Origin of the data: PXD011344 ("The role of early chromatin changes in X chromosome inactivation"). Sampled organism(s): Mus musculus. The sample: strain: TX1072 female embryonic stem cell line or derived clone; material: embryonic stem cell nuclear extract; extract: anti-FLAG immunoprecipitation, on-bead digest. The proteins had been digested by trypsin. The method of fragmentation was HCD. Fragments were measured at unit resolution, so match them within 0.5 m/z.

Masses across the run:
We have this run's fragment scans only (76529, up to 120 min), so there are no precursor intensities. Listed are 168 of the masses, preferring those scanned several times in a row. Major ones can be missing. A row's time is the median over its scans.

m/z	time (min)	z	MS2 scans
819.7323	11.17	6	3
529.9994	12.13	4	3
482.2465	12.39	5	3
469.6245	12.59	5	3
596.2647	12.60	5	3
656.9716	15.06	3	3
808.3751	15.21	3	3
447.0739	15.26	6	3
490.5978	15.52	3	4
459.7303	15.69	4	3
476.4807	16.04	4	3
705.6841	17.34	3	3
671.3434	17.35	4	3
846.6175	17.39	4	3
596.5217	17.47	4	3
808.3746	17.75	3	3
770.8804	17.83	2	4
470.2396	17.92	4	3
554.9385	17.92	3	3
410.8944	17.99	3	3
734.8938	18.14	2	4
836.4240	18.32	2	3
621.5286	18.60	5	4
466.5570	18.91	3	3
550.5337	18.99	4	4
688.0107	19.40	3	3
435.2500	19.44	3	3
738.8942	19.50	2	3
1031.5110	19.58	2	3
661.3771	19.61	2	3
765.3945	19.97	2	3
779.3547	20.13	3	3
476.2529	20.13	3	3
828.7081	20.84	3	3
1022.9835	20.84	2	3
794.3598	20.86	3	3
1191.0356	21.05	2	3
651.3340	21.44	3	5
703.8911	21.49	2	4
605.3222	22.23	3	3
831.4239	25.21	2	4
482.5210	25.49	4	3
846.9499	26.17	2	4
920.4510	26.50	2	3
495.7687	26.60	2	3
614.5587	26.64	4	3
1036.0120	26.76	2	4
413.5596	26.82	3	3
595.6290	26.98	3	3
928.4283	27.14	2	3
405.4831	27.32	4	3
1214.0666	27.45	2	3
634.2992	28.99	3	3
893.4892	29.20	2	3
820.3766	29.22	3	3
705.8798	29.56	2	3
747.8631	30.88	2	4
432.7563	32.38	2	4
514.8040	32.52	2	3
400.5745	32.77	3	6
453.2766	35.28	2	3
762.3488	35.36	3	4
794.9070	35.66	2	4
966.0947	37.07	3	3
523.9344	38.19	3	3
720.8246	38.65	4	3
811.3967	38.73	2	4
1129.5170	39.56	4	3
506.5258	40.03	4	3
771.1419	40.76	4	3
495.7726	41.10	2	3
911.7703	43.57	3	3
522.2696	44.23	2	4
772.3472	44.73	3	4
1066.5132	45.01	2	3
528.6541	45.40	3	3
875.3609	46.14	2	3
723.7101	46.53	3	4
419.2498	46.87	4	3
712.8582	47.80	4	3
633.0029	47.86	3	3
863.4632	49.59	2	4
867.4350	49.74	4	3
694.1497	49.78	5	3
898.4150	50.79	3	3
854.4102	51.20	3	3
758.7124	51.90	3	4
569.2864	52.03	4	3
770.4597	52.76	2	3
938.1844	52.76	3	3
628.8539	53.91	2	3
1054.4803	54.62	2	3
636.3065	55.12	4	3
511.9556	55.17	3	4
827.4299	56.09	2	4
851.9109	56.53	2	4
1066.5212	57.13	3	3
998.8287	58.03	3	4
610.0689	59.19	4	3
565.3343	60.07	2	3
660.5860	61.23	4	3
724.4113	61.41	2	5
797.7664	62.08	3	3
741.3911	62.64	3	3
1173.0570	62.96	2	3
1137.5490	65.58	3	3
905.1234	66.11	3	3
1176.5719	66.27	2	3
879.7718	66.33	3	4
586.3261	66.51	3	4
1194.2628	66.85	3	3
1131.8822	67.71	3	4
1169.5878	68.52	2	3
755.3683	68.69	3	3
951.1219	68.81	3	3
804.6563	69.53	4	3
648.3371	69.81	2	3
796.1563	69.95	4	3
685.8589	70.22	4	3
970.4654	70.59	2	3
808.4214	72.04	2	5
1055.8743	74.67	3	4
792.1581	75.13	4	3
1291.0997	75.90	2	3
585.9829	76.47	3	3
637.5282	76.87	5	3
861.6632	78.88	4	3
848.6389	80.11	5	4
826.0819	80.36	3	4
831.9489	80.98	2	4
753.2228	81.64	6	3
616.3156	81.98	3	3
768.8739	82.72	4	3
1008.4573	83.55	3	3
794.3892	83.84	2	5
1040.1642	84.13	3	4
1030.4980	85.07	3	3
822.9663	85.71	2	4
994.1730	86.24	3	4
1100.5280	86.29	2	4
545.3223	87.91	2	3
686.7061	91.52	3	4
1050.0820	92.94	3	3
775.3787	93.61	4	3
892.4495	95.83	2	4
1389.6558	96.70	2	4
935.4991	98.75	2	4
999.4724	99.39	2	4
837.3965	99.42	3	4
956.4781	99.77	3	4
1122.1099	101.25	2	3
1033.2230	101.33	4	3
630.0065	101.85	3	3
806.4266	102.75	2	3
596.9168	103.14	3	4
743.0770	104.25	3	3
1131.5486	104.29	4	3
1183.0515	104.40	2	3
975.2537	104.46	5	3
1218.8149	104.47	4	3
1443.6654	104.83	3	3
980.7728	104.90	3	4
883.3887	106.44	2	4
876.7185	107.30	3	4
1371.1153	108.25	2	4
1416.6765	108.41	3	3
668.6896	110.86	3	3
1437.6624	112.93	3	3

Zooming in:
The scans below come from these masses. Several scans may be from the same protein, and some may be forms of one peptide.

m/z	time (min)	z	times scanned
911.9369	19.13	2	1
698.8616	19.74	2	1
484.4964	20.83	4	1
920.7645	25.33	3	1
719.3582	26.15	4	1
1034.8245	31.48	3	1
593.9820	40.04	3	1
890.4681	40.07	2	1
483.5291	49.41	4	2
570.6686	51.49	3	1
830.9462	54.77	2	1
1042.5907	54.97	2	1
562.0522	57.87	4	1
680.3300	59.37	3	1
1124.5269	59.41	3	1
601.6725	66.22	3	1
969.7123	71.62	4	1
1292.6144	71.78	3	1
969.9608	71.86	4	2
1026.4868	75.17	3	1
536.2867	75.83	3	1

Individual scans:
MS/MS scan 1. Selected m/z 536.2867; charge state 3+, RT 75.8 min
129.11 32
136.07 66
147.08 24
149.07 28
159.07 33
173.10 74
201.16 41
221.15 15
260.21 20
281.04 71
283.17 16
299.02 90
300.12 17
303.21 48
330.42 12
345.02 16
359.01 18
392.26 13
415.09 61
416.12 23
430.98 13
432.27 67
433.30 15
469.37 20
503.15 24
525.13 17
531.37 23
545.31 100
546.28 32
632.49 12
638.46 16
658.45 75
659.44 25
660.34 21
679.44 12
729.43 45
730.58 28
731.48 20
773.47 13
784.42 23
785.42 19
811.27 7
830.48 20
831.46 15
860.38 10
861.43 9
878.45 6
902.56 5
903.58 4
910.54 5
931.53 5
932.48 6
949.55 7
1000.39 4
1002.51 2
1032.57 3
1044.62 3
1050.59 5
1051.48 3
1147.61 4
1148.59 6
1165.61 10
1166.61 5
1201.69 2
Marked peaks:
303.21 → y2
432.27 → y3
545.31 → y4
658.45 → y5
729.43 → y6
830.48 → y7
1050.59 → y9
1165.61 → y10
201.16 → b2
878.45 → b8
949.55 → b9
1032.57 → y9-H2O
1147.61 → y10-H2O
1148.59 → y10-NH3
638.46 → y11-H2O++
430.98 → b8-H2O++
931.53 → b9-H2O
932.48 → b9-NH3
1044.62 → b10-H2O
173.10 → a2
136.07 → Y immonium
433.30 → y3 M+1
546.28 → y4 M+1
659.44 → y5 M+1
1051.48 → y9 M+1
1166.61 → y10 M+1
Likeliest peptide: SLIQDGYTALLEQR (0.99)

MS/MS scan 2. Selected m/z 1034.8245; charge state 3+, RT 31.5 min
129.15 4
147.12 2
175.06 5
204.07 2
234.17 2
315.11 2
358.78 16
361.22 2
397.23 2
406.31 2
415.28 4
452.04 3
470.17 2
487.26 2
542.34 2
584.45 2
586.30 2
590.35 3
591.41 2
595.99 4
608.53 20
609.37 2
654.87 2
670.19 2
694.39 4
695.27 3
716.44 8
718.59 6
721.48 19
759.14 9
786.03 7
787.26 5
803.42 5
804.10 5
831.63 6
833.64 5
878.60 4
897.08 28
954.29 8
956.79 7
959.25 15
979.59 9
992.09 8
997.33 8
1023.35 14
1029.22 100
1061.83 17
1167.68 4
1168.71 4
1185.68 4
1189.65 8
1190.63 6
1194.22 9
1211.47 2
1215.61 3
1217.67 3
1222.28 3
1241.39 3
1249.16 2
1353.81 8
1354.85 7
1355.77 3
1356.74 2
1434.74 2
Marked peaks:
175.06 → y1
361.22 → y2
716.44 → y6
358.78 → y6++
452.04 → y8++
1215.61 → y11
608.53 → y11++
721.48 → y13++
786.03 → y14++
897.08 → y24+++
954.29 → y26+++
992.09 → y27+++
415.28 → b4
595.99 → b11++
1194.22 → b22++
1029.22 → precursor-H2O+++
Likeliest peptide: ELGDIQGHSRPVNEEPEPSEADAAGRWR (0.90)

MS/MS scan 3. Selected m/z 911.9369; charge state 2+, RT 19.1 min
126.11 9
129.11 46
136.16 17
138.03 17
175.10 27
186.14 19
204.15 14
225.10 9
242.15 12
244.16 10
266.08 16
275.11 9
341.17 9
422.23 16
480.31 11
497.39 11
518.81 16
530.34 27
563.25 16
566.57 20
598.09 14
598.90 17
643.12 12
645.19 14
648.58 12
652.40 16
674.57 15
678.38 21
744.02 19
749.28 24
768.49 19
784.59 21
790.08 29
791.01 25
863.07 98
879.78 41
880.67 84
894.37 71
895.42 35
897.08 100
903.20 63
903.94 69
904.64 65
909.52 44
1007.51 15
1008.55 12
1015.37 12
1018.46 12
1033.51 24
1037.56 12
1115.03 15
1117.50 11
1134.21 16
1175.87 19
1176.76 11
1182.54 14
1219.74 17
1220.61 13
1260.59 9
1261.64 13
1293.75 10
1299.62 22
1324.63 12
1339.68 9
Marked peaks:
175.10 → y1
530.34 → y4
1033.51 → y8
1324.63 → y10
242.15 → b2
1018.46 → b8
1293.75 → b10
1015.37 → y8-H2O
225.10 → b2-NH3
903.20 → precursor-H2O++
136.16 → Y immonium
Likeliest peptide: LKEQYQDLQM(ox)PEER (0.90)

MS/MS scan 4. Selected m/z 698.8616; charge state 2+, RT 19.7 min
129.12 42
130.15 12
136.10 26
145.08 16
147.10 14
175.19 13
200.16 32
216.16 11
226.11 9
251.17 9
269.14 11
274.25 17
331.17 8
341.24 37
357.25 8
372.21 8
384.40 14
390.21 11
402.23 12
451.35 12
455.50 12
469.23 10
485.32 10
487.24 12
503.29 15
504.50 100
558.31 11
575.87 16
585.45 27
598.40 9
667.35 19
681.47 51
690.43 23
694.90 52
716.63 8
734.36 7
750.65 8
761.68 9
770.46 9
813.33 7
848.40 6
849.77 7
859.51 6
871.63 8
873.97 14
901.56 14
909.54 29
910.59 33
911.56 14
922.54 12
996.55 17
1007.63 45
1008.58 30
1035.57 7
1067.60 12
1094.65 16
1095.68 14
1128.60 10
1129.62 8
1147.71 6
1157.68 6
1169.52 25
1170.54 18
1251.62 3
Marked peaks:
558.31 → y6
813.33 → y9
910.59 → y10
1007.63 → y11
504.50 → y11++
1094.65 → y12
390.21 → b4
372.21 → b4-H2O
147.10 → a2
175.19 → y1 or b2
469.23 → b5-H2O or y5-H2O
487.24 → b5 or y5
911.56 → y10 M+1
1008.58 → y11 M+1
1095.68 → y12 M+1
Likeliest peptide: SSQSPPLAAAGPSAR (0.99)

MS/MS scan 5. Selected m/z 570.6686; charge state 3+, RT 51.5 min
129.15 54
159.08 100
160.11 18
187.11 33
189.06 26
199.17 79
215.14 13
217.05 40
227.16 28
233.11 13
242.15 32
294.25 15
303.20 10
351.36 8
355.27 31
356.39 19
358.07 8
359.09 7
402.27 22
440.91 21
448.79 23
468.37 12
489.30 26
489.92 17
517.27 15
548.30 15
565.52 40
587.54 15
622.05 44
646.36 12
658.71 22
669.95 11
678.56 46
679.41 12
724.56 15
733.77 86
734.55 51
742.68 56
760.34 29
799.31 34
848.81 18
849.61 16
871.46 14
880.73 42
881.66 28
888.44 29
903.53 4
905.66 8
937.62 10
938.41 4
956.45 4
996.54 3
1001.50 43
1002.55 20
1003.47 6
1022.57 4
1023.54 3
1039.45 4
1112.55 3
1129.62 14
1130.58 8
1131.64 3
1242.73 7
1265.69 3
Marked peaks:
303.20 → y2
402.27 → y3
517.27 → y4
646.36 → y5
760.34 → y6
888.44 → y7
1001.50 → y8
1129.62 → y9
565.52 → y9++
1242.73 → y10
622.05 → y10++
678.56 → y11++
742.68 → y12++
799.31 → y13++
227.16 → b2
355.27 → b3
468.37 → b4
1112.55 → y9-NH3
199.17 → a2
1002.55 → y8 M+1
1130.58 → y9 M+1
Likeliest peptide: LLQLLKLQNEDVQR (0.99)

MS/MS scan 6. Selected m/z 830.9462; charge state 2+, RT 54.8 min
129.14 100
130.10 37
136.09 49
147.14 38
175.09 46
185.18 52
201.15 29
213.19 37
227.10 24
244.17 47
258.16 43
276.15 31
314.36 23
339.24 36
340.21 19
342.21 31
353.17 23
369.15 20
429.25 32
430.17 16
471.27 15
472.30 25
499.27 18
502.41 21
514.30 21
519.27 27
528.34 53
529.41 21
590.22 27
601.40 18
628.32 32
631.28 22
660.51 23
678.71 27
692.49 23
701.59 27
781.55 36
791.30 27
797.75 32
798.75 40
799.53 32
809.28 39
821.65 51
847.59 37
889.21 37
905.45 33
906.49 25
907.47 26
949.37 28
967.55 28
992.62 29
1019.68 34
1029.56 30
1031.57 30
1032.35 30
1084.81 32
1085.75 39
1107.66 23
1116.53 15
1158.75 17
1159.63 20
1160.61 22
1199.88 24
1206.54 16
Marked peaks:
147.14 → y1
276.15 → y2
502.41 → y4
949.37 → y8
1206.54 → y10
660.51 → y11++
781.55 → y13++
213.19 → b2
342.21 → b3
472.30 → b8++
1159.63 → b10
129.14 → y1-H2O
185.18 → a2
314.36 → a3
Likeliest peptide: VLELEQKCTDILEK (0.99)

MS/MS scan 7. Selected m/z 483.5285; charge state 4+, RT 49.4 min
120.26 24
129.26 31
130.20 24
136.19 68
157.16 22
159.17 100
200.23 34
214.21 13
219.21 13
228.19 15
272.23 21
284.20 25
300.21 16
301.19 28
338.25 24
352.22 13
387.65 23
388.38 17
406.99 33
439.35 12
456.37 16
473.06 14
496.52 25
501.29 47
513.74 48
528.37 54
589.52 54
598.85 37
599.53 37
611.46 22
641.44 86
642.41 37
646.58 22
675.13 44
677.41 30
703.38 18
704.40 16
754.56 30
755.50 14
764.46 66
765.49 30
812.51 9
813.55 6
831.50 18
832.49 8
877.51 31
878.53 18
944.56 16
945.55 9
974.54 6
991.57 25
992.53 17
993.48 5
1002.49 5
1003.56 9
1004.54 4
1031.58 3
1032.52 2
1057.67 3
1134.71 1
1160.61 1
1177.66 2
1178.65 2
Marked peaks:
388.38 → y3
677.41 → y6
764.46 → y7
877.51 → y8
439.35 → y8++
991.57 → y9
496.52 → y9++
1177.66 → y10
589.52 → y10++
129.26 → b2++
528.37 → b5
641.44 → b6
754.56 → b7
974.54 → y9-NH3
352.22 → b3-H2O
159.17 → W immonium
642.41 → b6 M+1
755.50 → b7 M+1
765.49 → y7 M+1
878.53 → y8 M+1
992.53 → y9 M+1
1178.65 → y10 M+1
Likeliest peptide: KQITGLLWNLSSSDKLK (0.99)

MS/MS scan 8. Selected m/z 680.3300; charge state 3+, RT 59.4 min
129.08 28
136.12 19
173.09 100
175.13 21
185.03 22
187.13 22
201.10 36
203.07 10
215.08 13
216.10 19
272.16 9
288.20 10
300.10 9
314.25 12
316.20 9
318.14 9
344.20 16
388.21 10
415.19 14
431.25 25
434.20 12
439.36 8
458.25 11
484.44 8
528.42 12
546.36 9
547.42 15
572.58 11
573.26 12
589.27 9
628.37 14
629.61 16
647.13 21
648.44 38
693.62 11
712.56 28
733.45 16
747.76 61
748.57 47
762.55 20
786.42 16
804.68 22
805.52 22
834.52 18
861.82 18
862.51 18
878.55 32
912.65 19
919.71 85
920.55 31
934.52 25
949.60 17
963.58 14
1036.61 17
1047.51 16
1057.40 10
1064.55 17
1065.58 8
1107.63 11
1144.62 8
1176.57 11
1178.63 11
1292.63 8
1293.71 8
Marked peaks:
733.45 → y7
834.52 → y8
963.58 → y9
1064.55 → y10
589.27 → y11++
1292.63 → y12
647.13 → y12++
712.56 → y13++
747.76 → y14++
804.68 → y15++
919.71 → y17++
201.10 → b2
316.20 → b3
431.25 → b4
129.08 → y1-H2O
173.09 → a2
216.10 → y2-H2O or b4++
288.20 → a3 or y5++
1065.58 → y10 M+1
1293.71 → y12 M+1
Likeliest peptide: SLDDIAMDLTETGTQRGSK selected as M+1 (0.99)

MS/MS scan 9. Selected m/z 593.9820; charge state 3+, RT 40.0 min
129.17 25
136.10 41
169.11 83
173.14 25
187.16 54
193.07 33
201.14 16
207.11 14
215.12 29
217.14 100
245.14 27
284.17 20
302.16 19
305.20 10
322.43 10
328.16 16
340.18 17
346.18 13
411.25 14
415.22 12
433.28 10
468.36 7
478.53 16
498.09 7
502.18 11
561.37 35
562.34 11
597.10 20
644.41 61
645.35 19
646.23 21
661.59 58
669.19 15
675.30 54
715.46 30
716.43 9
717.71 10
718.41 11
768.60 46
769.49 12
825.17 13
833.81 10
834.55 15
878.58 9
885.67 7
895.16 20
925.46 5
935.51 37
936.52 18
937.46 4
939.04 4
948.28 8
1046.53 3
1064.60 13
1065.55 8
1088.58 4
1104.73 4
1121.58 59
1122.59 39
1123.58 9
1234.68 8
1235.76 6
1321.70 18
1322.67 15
Marked peaks:
305.20 → y3
433.28 → y4
644.41 → y6
715.46 → y7
878.58 → y8
935.51 → y9
468.36 → y9++
1064.60 → y10
1121.58 → y11
561.37 → y11++
1234.68 → y12
1321.70 → y13
661.59 → y13++
717.71 → y14++
768.60 → y15++
833.81 → y16++
245.14 → b2
346.18 → b3
129.17 → y1-H2O
1046.53 → y10-H2O
825.17 → y16-H2O++
328.16 → b3-H2O
217.14 → a2
136.10 → Y immonium
645.35 → y6 M+1
936.52 → y9 M+1
1122.59 → y11 M+1
1235.76 → y12 M+1
1322.67 → y13 M+1
Likeliest peptide: IMTISIGEGYAPNKASK (0.99)

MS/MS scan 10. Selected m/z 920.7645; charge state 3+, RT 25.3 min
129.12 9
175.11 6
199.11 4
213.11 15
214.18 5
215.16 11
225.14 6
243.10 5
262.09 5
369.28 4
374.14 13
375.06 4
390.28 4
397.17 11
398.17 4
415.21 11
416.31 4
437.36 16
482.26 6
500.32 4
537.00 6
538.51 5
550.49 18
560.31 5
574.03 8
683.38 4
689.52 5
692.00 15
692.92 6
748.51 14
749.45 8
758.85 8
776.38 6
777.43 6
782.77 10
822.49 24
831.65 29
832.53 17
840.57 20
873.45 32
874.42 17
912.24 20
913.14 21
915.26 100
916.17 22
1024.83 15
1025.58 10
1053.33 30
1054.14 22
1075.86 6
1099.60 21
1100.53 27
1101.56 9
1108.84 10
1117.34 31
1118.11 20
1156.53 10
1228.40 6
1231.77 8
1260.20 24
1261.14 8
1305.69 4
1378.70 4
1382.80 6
Against scan 2, the neutral mass is about 342.18 Da lighter. Recurring here: that scan's b4 and y1. Moved by the same mass, divided by the ion's charge: scan 2's y6 to 374.14 (y4 here), y11 to 873.45 (y9 here), y11++ to 437.36 (y9++ here), y13++ to 550.49 (y11++ here), y24+++ to 782.77 (y22+++ here).
Marked peaks:
175.11 → y1
374.14 → y4
560.31 → y6
689.52 → y7
776.38 → y8
873.45 → y9
437.36 → y9++
1099.60 → y11
550.49 → y11++
1228.40 → y12
912.24 → y17++
1024.83 → y19++
1053.33 → y20++
1117.34 → y21++
782.77 → y22+++
243.10 → b2
415.21 → b4
831.65 → b15++
225.14 → b2-H2O
397.17 → b4-H2O
500.32 → a5
215.16 → a2 or y2-NH3
822.49 → b15-H2O++ or a8
375.06 → y4 M+1
398.17 → b4-H2O M+1
416.31 → b4 M+1
874.42 → y9 M+1
Likeliest peptide: ELGDIQGHSRPVNEEPEPSEADAAGR (0.99)

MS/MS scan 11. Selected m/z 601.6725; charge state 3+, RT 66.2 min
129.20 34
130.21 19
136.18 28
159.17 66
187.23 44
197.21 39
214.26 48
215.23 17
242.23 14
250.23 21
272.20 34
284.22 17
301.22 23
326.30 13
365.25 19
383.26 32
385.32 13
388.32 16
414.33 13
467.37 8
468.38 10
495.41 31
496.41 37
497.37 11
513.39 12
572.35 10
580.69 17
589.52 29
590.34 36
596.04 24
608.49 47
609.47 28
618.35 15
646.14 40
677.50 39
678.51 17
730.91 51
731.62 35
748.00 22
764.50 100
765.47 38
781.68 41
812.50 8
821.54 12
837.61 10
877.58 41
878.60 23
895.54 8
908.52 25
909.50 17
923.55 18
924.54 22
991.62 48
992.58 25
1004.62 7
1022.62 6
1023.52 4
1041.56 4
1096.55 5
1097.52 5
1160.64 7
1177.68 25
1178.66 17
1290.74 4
Against scan 7, this peptide measures about 128.09 Da lighter. The peaks in common include that scan's y3, y6, y7, y8, y9, y9++, y10 and y10++. Moved by the same mass: that scan's b6 to 513.39 (b5 here).
Marked peaks:
388.32 → y3
590.34 → y5
677.50 → y6
764.50 → y7
877.58 → y8
991.62 → y9
496.41 → y9++
1177.68 → y10
589.52 → y10++
1290.74 → y11
646.14 → y11++
730.91 → y13++
781.68 → y14++
242.23 → b2
513.39 → b5
812.50 → b7
129.20 → y1-H2O
572.35 → y5-H2O
1160.64 → y10-NH3
326.30 → b3-NH3
495.41 → b5-H2O
608.49 → b6-H2O
908.52 → b8-H2O
1022.62 → b9-NH3
214.26 → a2
596.04 → precursor-H2O+++
159.17 → W immonium
678.51 → y6 M+1
765.47 → y7 M+1
878.60 → y8 M+1
909.50 → b8-H2O M+1
992.58 → y9 M+1
1023.52 → b9-NH3 M+1
1178.66 → y10 M+1
Likeliest peptide: QITGLLWNLSSSDKLK (0.99)

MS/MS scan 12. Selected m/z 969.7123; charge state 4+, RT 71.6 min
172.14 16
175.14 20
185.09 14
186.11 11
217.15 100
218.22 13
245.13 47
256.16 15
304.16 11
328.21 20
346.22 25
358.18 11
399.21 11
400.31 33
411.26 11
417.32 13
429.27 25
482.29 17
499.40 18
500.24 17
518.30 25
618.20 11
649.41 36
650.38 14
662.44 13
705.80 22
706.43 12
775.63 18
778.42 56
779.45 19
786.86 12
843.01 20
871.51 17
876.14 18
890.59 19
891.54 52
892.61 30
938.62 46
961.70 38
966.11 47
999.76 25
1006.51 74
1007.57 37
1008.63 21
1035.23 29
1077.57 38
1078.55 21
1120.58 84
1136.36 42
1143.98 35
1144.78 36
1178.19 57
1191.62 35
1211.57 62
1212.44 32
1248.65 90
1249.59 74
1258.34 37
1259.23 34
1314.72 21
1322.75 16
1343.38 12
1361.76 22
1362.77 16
Marked peaks:
175.14 → y1
304.16 → y2
417.32 → y3
649.41 → y5
778.42 → y6
891.54 → y7
1006.51 → y8
1077.57 → y9
1191.62 → y10
1248.65 → y11
1361.76 → y12
1035.23 → y30+++
1143.98 → y34+++
1211.57 → y36+++
245.13 → b2
346.22 → b3
1258.34 → b26++
1343.38 → b28++
399.21 → y3-H2O
400.31 → y3-NH3
328.21 → b3-H2O
429.27 → b4-H2O
217.15 → a2
518.30 → y4 or b5
1120.58 → y33+++ or b34+++
1314.72 → b27++ or b15-NH3
650.38 → y5 M+1
779.45 → y6 M+1
892.61 → y7 M+1
1007.57 → y8 M+1
1078.55 → y9 M+1
1249.59 → y11 M+1
1362.77 → y12 M+1
Likeliest peptide: MLTTAGQAAVGSGDAHGDRSVFADAQLGNADIEMTLER (0.90)

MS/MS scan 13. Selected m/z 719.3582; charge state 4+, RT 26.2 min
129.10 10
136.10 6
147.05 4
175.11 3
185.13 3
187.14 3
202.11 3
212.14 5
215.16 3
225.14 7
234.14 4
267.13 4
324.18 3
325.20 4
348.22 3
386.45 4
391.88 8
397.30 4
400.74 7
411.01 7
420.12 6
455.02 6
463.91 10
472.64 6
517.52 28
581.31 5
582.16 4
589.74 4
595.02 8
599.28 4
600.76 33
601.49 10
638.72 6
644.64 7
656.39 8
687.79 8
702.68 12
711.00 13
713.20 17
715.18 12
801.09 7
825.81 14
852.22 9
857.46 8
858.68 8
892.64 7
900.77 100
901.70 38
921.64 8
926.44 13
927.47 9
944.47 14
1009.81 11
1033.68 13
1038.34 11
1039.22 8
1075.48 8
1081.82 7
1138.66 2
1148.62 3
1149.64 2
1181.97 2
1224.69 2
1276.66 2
Marked peaks:
147.05 → y1
234.14 → y2
397.30 → y3
1033.68 → y9
517.52 → y9++
1148.62 → y10
1276.66 → y11
852.22 → y15++
900.77 → y16++
600.76 → y16+++
1009.81 → y18++
1038.34 → y19++
1081.82 → y20++
1138.66 → y21++
225.14 → b2
324.18 → b3
599.28 → b6
713.20 → b7
400.74 → b8++
857.46 → b9
944.47 → b10
1075.48 → b11
921.64 → b18++
129.10 → y1-H2O
581.31 → b6-H2O
926.44 → b10-H2O
715.18 → precursor-H2O++++
136.10 → Y immonium
1149.64 → y10 M+1
Likeliest peptide: HSVSTSNSGSMPNLAQKDPLRNGVYSK (0.99)

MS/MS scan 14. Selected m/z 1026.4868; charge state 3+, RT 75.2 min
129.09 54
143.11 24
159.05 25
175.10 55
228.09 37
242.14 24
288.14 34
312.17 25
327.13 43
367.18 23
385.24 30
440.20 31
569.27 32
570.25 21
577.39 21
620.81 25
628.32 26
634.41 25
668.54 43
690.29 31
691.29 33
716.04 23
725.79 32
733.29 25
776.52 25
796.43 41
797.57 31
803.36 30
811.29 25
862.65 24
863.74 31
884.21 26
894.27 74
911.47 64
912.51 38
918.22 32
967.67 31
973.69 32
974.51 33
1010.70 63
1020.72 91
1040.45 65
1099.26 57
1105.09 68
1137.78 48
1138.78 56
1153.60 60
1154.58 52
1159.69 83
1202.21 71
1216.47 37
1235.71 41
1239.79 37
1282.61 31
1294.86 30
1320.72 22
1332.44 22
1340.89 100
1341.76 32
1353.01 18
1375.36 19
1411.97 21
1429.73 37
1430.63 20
Marked peaks:
175.10 → y1
312.17 → y2
440.20 → y3
569.27 → y4
668.54 → y5
796.43 → y6
911.47 → y7
1040.45 → y8
1153.60 → y9
577.39 → y9++
1282.61 → y10
1429.73 → y11
634.41 → y15+++
1294.86 → y21++
863.74 → y21+++
159.05 → b2
288.14 → b3
690.29 → b7
803.36 → b8
1010.70 → b18-H2O++
1020.72 → precursor-H2O+++
912.51 → y7 M+1
1154.58 → y9 M+1
1430.63 → y11 M+1
Likeliest peptide: ASESDAEIKDMKETIFELEDQVEQHR (0.99)

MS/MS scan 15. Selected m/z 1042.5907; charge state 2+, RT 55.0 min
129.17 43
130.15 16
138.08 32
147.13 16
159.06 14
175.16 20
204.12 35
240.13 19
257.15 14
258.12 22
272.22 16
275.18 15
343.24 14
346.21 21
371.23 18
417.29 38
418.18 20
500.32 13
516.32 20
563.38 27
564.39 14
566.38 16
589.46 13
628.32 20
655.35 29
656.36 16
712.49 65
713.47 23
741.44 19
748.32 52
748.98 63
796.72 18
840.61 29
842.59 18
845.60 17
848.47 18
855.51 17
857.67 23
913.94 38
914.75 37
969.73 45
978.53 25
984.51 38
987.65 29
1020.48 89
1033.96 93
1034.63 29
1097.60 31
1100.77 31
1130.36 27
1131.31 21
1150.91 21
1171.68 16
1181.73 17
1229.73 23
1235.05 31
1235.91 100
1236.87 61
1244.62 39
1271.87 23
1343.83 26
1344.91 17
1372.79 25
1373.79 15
Marked peaks:
147.13 → y1
275.18 → y2
346.21 → y3
417.29 → y4
516.32 → y5
712.49 → y7
840.61 → y8
987.65 → y9
1100.77 → y10
1229.73 → y11
1343.83 → y12
857.67 → y15++
913.94 → y16++
978.53 → y17++
258.12 → b2
371.23 → b3
628.32 → b5
741.44 → b6
855.51 → b7
984.51 → b8
1097.60 → b9
1244.62 → b10
1372.79 → b11
129.17 → y1-H2O
257.15 → y2-H2O
240.13 → b2-H2O
343.24 → a3
969.73 → b17++ or y17-H2O++
1033.96 → precursor-H2O++
1344.91 → y12 M+1
1373.79 → b11 M+1
Likeliest peptide: KELQELNELFKPVVAAQK (0.99)

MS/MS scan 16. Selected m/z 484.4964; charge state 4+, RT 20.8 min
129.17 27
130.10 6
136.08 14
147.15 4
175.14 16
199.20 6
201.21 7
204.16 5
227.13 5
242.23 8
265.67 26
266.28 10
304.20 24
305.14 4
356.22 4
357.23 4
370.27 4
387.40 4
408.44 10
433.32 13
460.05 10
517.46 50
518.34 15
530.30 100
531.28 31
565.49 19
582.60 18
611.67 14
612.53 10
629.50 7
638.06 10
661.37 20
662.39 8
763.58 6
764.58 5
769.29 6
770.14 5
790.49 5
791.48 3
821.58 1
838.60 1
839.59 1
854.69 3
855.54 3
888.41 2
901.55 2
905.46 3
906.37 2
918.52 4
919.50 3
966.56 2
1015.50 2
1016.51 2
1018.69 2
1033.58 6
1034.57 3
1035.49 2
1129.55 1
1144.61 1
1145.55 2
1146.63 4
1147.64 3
Against scan 3, the neutral mass is about 112.10 Da heavier. Shared peaks include scan 3's y1 and y4. Moved by the same mass: that scan's y8 to 1145.55 (y9 here).
Marked peaks:
175.14 → y1
304.20 → y2
433.32 → y3
530.30 → y4
265.67 → y4++
661.37 → y5
1145.55 → y9
242.23 → b2
370.27 → b3
790.49 → b6
918.52 → b7
460.05 → b7++
1033.58 → b8
517.46 → b8++
1146.63 → b9
638.06 → b10++
1016.51 → b8-NH3
136.08 → Y immonium
531.28 → y4 M+1
662.39 → y5 M+1
919.50 → b7 M+1
1034.57 → b8 M+1
1147.64 → b9 M+1
Likeliest peptide: KLKEQYQDLQMPEER (0.99)

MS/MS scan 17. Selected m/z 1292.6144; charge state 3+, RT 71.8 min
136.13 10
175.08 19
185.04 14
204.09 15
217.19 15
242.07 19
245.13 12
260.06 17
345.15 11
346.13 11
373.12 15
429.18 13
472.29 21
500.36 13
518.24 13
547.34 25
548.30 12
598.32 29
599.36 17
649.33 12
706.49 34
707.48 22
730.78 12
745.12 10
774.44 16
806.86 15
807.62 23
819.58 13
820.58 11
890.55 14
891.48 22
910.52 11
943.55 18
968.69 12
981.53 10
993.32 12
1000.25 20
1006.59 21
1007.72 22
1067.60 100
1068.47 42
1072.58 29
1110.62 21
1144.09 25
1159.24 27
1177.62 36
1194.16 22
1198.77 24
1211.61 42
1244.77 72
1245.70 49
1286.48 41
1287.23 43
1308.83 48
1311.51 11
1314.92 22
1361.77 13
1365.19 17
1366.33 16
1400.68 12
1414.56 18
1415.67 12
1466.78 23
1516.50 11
Same neutral mass as scan 12, at another charge and at about the same time. Shared peaks include scan 12's b3, y1, y5, y7, y8, y12, y34+++ and y36+++.
Marked peaks:
175.08 → y1
649.33 → y5
891.48 → y7
1006.59 → y8
1361.77 → y12
1308.83 → y24++
1466.78 → y28++
1516.50 → y29++
1144.09 → y34+++
1177.62 → y35+++
1211.61 → y36+++
245.13 → b2
346.13 → b3
774.44 → b8
1194.16 → b25++
1314.92 → b27++
429.18 → b4-H2O
217.19 → a2
547.34 → a6
500.36 → y4-H2O or b5-H2O
518.24 → y4 or b5
1286.48 → precursor-H2O+++
Likeliest peptide: MLTTAGQAAVGSGDAHGDRSVFADAQLGNADIEMTLER (0.90)

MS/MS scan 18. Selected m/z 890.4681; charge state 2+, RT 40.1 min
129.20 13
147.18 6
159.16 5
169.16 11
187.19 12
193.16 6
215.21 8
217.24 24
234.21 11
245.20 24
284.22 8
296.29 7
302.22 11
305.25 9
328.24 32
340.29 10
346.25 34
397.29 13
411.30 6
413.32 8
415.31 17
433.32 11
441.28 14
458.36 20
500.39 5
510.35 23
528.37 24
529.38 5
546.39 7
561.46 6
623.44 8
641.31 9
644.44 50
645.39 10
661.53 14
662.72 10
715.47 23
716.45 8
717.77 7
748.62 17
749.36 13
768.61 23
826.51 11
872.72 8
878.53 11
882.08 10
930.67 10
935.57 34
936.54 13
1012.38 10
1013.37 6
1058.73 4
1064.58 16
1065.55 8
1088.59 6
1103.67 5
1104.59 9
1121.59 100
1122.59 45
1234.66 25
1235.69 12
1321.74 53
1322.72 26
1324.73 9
Same neutral mass as scan 9, in a different charge state and at about the same time. Shared peaks include scan 9's y9, y10, y11, y11++, y12, y13, y13++ and y15++.
Marked peaks:
147.18 → y1
234.21 → y2
305.25 → y3
433.32 → y4
644.44 → y6
715.47 → y7
878.53 → y8
935.57 → y9
1064.58 → y10
1121.59 → y11
561.46 → y11++
1234.66 → y12
1321.74 → y13
661.53 → y13++
768.61 → y15++
245.20 → b2
346.25 → b3
546.39 → b5
716.45 → b7
129.20 → y1-H2O
415.31 → y4-H2O
1103.67 → y11-H2O
1104.59 → y11-NH3
328.24 → b3-H2O
441.28 → b4-H2O
528.37 → b5-H2O
217.24 → a2
645.39 → y6 M+1
936.54 → y9 M+1
1122.59 → y11 M+1
1235.69 → y12 M+1
1322.72 → y13 M+1
Likeliest peptide: IMTISIGEGYAPNKASK (0.99)

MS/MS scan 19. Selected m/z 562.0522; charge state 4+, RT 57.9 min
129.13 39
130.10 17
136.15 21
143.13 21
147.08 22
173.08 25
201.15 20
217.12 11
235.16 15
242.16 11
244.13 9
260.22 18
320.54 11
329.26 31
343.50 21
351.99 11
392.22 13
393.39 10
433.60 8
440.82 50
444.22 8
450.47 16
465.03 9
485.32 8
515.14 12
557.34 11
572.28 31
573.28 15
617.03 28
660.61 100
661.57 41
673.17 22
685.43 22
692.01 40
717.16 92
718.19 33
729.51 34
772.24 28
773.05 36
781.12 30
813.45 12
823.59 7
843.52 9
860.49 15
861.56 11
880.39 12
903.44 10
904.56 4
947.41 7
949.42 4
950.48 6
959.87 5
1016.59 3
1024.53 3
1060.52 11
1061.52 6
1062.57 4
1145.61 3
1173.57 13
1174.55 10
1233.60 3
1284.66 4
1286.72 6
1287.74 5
Marked peaks:
147.08 → y1
260.22 → y2
450.47 → y7++
617.03 → y10++
660.61 → y11++
440.82 → y11+++
717.16 → y12++
781.12 → y13++
201.15 → b2
329.26 → b3
444.22 → b4
572.28 → b5
685.43 → b6
343.50 → b6++
813.45 → b7
129.13 → y1-H2O
242.16 → y2-H2O
485.32 → y4-NH3
173.08 → a2
515.14 → y8++ or y13-H2O+++
573.28 → b5 M+1
Likeliest peptide: AEKDQLQLSCTELRQELLK (0.99)

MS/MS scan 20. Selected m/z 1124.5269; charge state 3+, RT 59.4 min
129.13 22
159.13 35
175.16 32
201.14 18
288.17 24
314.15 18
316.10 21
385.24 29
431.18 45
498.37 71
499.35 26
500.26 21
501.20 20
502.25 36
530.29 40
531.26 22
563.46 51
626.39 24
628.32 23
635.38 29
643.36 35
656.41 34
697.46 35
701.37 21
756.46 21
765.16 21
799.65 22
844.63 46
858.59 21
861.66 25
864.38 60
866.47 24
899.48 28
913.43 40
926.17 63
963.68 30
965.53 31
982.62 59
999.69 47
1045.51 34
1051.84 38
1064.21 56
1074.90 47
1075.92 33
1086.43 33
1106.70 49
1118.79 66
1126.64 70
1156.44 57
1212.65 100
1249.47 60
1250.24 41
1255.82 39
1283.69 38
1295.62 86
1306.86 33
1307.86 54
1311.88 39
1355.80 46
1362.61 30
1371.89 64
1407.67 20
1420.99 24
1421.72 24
Marked peaks:
175.16 → y1
288.17 → y2
201.14 → y3++
498.37 → y4
626.39 → y5
314.15 → y5++
697.46 → y6
899.48 → y8
563.46 → y10++
1212.65 → y11
1283.69 → y12
913.43 → y18++
656.41 → b5
844.63 → b7
628.32 → a5 or b11-H2O++
1118.79 → precursor-H2O+++
159.13 → W immonium
499.35 → y4 M+1
Likeliest peptide: ERWALSTEDANASDPSAEGTASPESDAQPLIR (0.90)

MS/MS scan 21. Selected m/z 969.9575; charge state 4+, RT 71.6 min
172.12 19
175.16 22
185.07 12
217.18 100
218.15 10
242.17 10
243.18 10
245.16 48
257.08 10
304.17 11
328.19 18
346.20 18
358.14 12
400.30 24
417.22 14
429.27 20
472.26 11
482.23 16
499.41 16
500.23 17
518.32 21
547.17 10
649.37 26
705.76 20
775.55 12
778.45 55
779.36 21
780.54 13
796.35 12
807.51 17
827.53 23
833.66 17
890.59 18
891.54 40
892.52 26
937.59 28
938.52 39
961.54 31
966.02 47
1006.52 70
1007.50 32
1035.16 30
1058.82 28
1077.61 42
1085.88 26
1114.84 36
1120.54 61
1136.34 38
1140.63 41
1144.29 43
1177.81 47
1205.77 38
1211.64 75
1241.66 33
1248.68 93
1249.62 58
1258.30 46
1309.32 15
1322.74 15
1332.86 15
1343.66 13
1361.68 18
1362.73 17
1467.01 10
Marked peaks:
175.16 → y1
304.17 → y2
417.22 → y3
649.37 → y5
778.45 → y6
891.54 → y7
1006.52 → y8
1077.61 → y9
1248.68 → y11
1361.68 → y12
1309.32 → y24++
1144.29 → y34+++
1211.64 → y36+++
245.16 → b2
346.20 → b3
400.30 → y3-NH3
328.19 → b3-H2O
429.27 → b4-H2O
827.53 → b9-H2O
217.18 → a2
518.32 → y4 or b5
1120.54 → y33+++ or b34+++
1343.66 → b28++ or y12-H2O
779.36 → y6 M+1
892.52 → y7 M+1
1007.50 → y8 M+1
1249.62 → y11 M+1
1362.73 → y12 M+1
Likeliest peptide: MLTTAGQAAVGSGDAHGDR(cit)SVFADAQLGNADIEMTLER (0.45); or MLTTAGQAAVGSGDAHGDRSVFADAQLGN(deam)ADIEMTLER (0.15); or MLTTAGQAAVGSGDAHGDRSVFADAQ(deam)LGNADIEMTLER (0.15); or MLTTAGQ(deam)AAVGSGDAHGDRSVFADAQLGNADIEMTLER (0.05)
The peaks do not settle the modification site.

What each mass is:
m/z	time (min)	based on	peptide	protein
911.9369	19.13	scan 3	LKEQYQDLQM(ox)PEER	Pkp2
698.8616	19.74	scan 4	SSQSPPLAAAGPSAR	Ttc3
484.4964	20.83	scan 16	KLKEQYQDLQMPEER	Pkp2
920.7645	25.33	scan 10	ELGDIQGHSRPVNEEPEPSEADAAGR	a variant or close relative of Specc1
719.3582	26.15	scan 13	HSVSTSNSGSMPNLAQKDPLRNGVYSK	Frmd4b
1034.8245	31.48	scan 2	ELGDIQGHSRPVNEEPEPSEADAAGRWR	a variant or close relative of Specc1
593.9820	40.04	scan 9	IMTISIGEGYAPNKASK	Pkp2
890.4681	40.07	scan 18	IMTISIGEGYAPNKASK	Pkp2
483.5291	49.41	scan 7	KQITGLLWNLSSSDKLK	Pkp2
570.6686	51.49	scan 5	LLQLLKLQNEDVQR	Pkp2
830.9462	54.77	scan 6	VLELEQKCTDILEK	Specc1
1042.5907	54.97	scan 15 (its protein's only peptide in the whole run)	KELQELNELFKPVVAAQK	Zc3h15 (rests on one peptide)
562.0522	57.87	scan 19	AEKDQLQLSCTELRQELLK	Specc1
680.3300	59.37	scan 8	SLDDIAMDLTETGTQRGSK selected as M+1	Frmd4b
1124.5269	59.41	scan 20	ERWALSTEDANASDPSAEGTASPESDAQPLIR	Specc1
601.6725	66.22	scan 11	QITGLLWNLSSSDKLK	Pkp2
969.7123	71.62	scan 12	MLTTAGQAAVGSGDAHGDRSVFADAQLGNADIEMTLER	Pkp2
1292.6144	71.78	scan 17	MLTTAGQAAVGSGDAHGDRSVFADAQLGNADIEMTLER	Pkp2
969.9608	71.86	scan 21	MLTTAGQAAVGSGDAHGDR(cit)SVFADAQLGNADIEMTLER (only a guess)	Pkp2, if the peptide is right
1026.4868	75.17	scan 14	ASESDAEIKDMKETIFELEDQVEQHR	Specc1
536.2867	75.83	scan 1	SLIQDGYTALLEQR	Ttc3

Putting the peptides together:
- Scans 1 and 4: 2 peptides of E3 ubiquitin-protein ligase TTC3 (Ttc3, O88196). These scans cover residues 492-505 and 1900-1914 of its 1979 residues.
- Scans 2, 6, 10, 14, 19 and 20: 6 peptides of Cytospin-B (Specc1, Q5SXY1) or of its close relatives.
- Scans 3, 5, 7, 9, 11, 12, 16, 17 and 18: 7 peptides of Plakophilin-2 (Pkp2, Q9CQ73). These scans cover residues 276-313, 358-371, 414-430, 568-582 and 736-752 of its 795 residues. Scan 21 may belong here too.
- Scans 8 and 13: 2 peptides of FERM domain-containing protein 4B (Frmd4b, Q920B0). These scans cover residues 372-390 and 770-796 of its 1035 residues.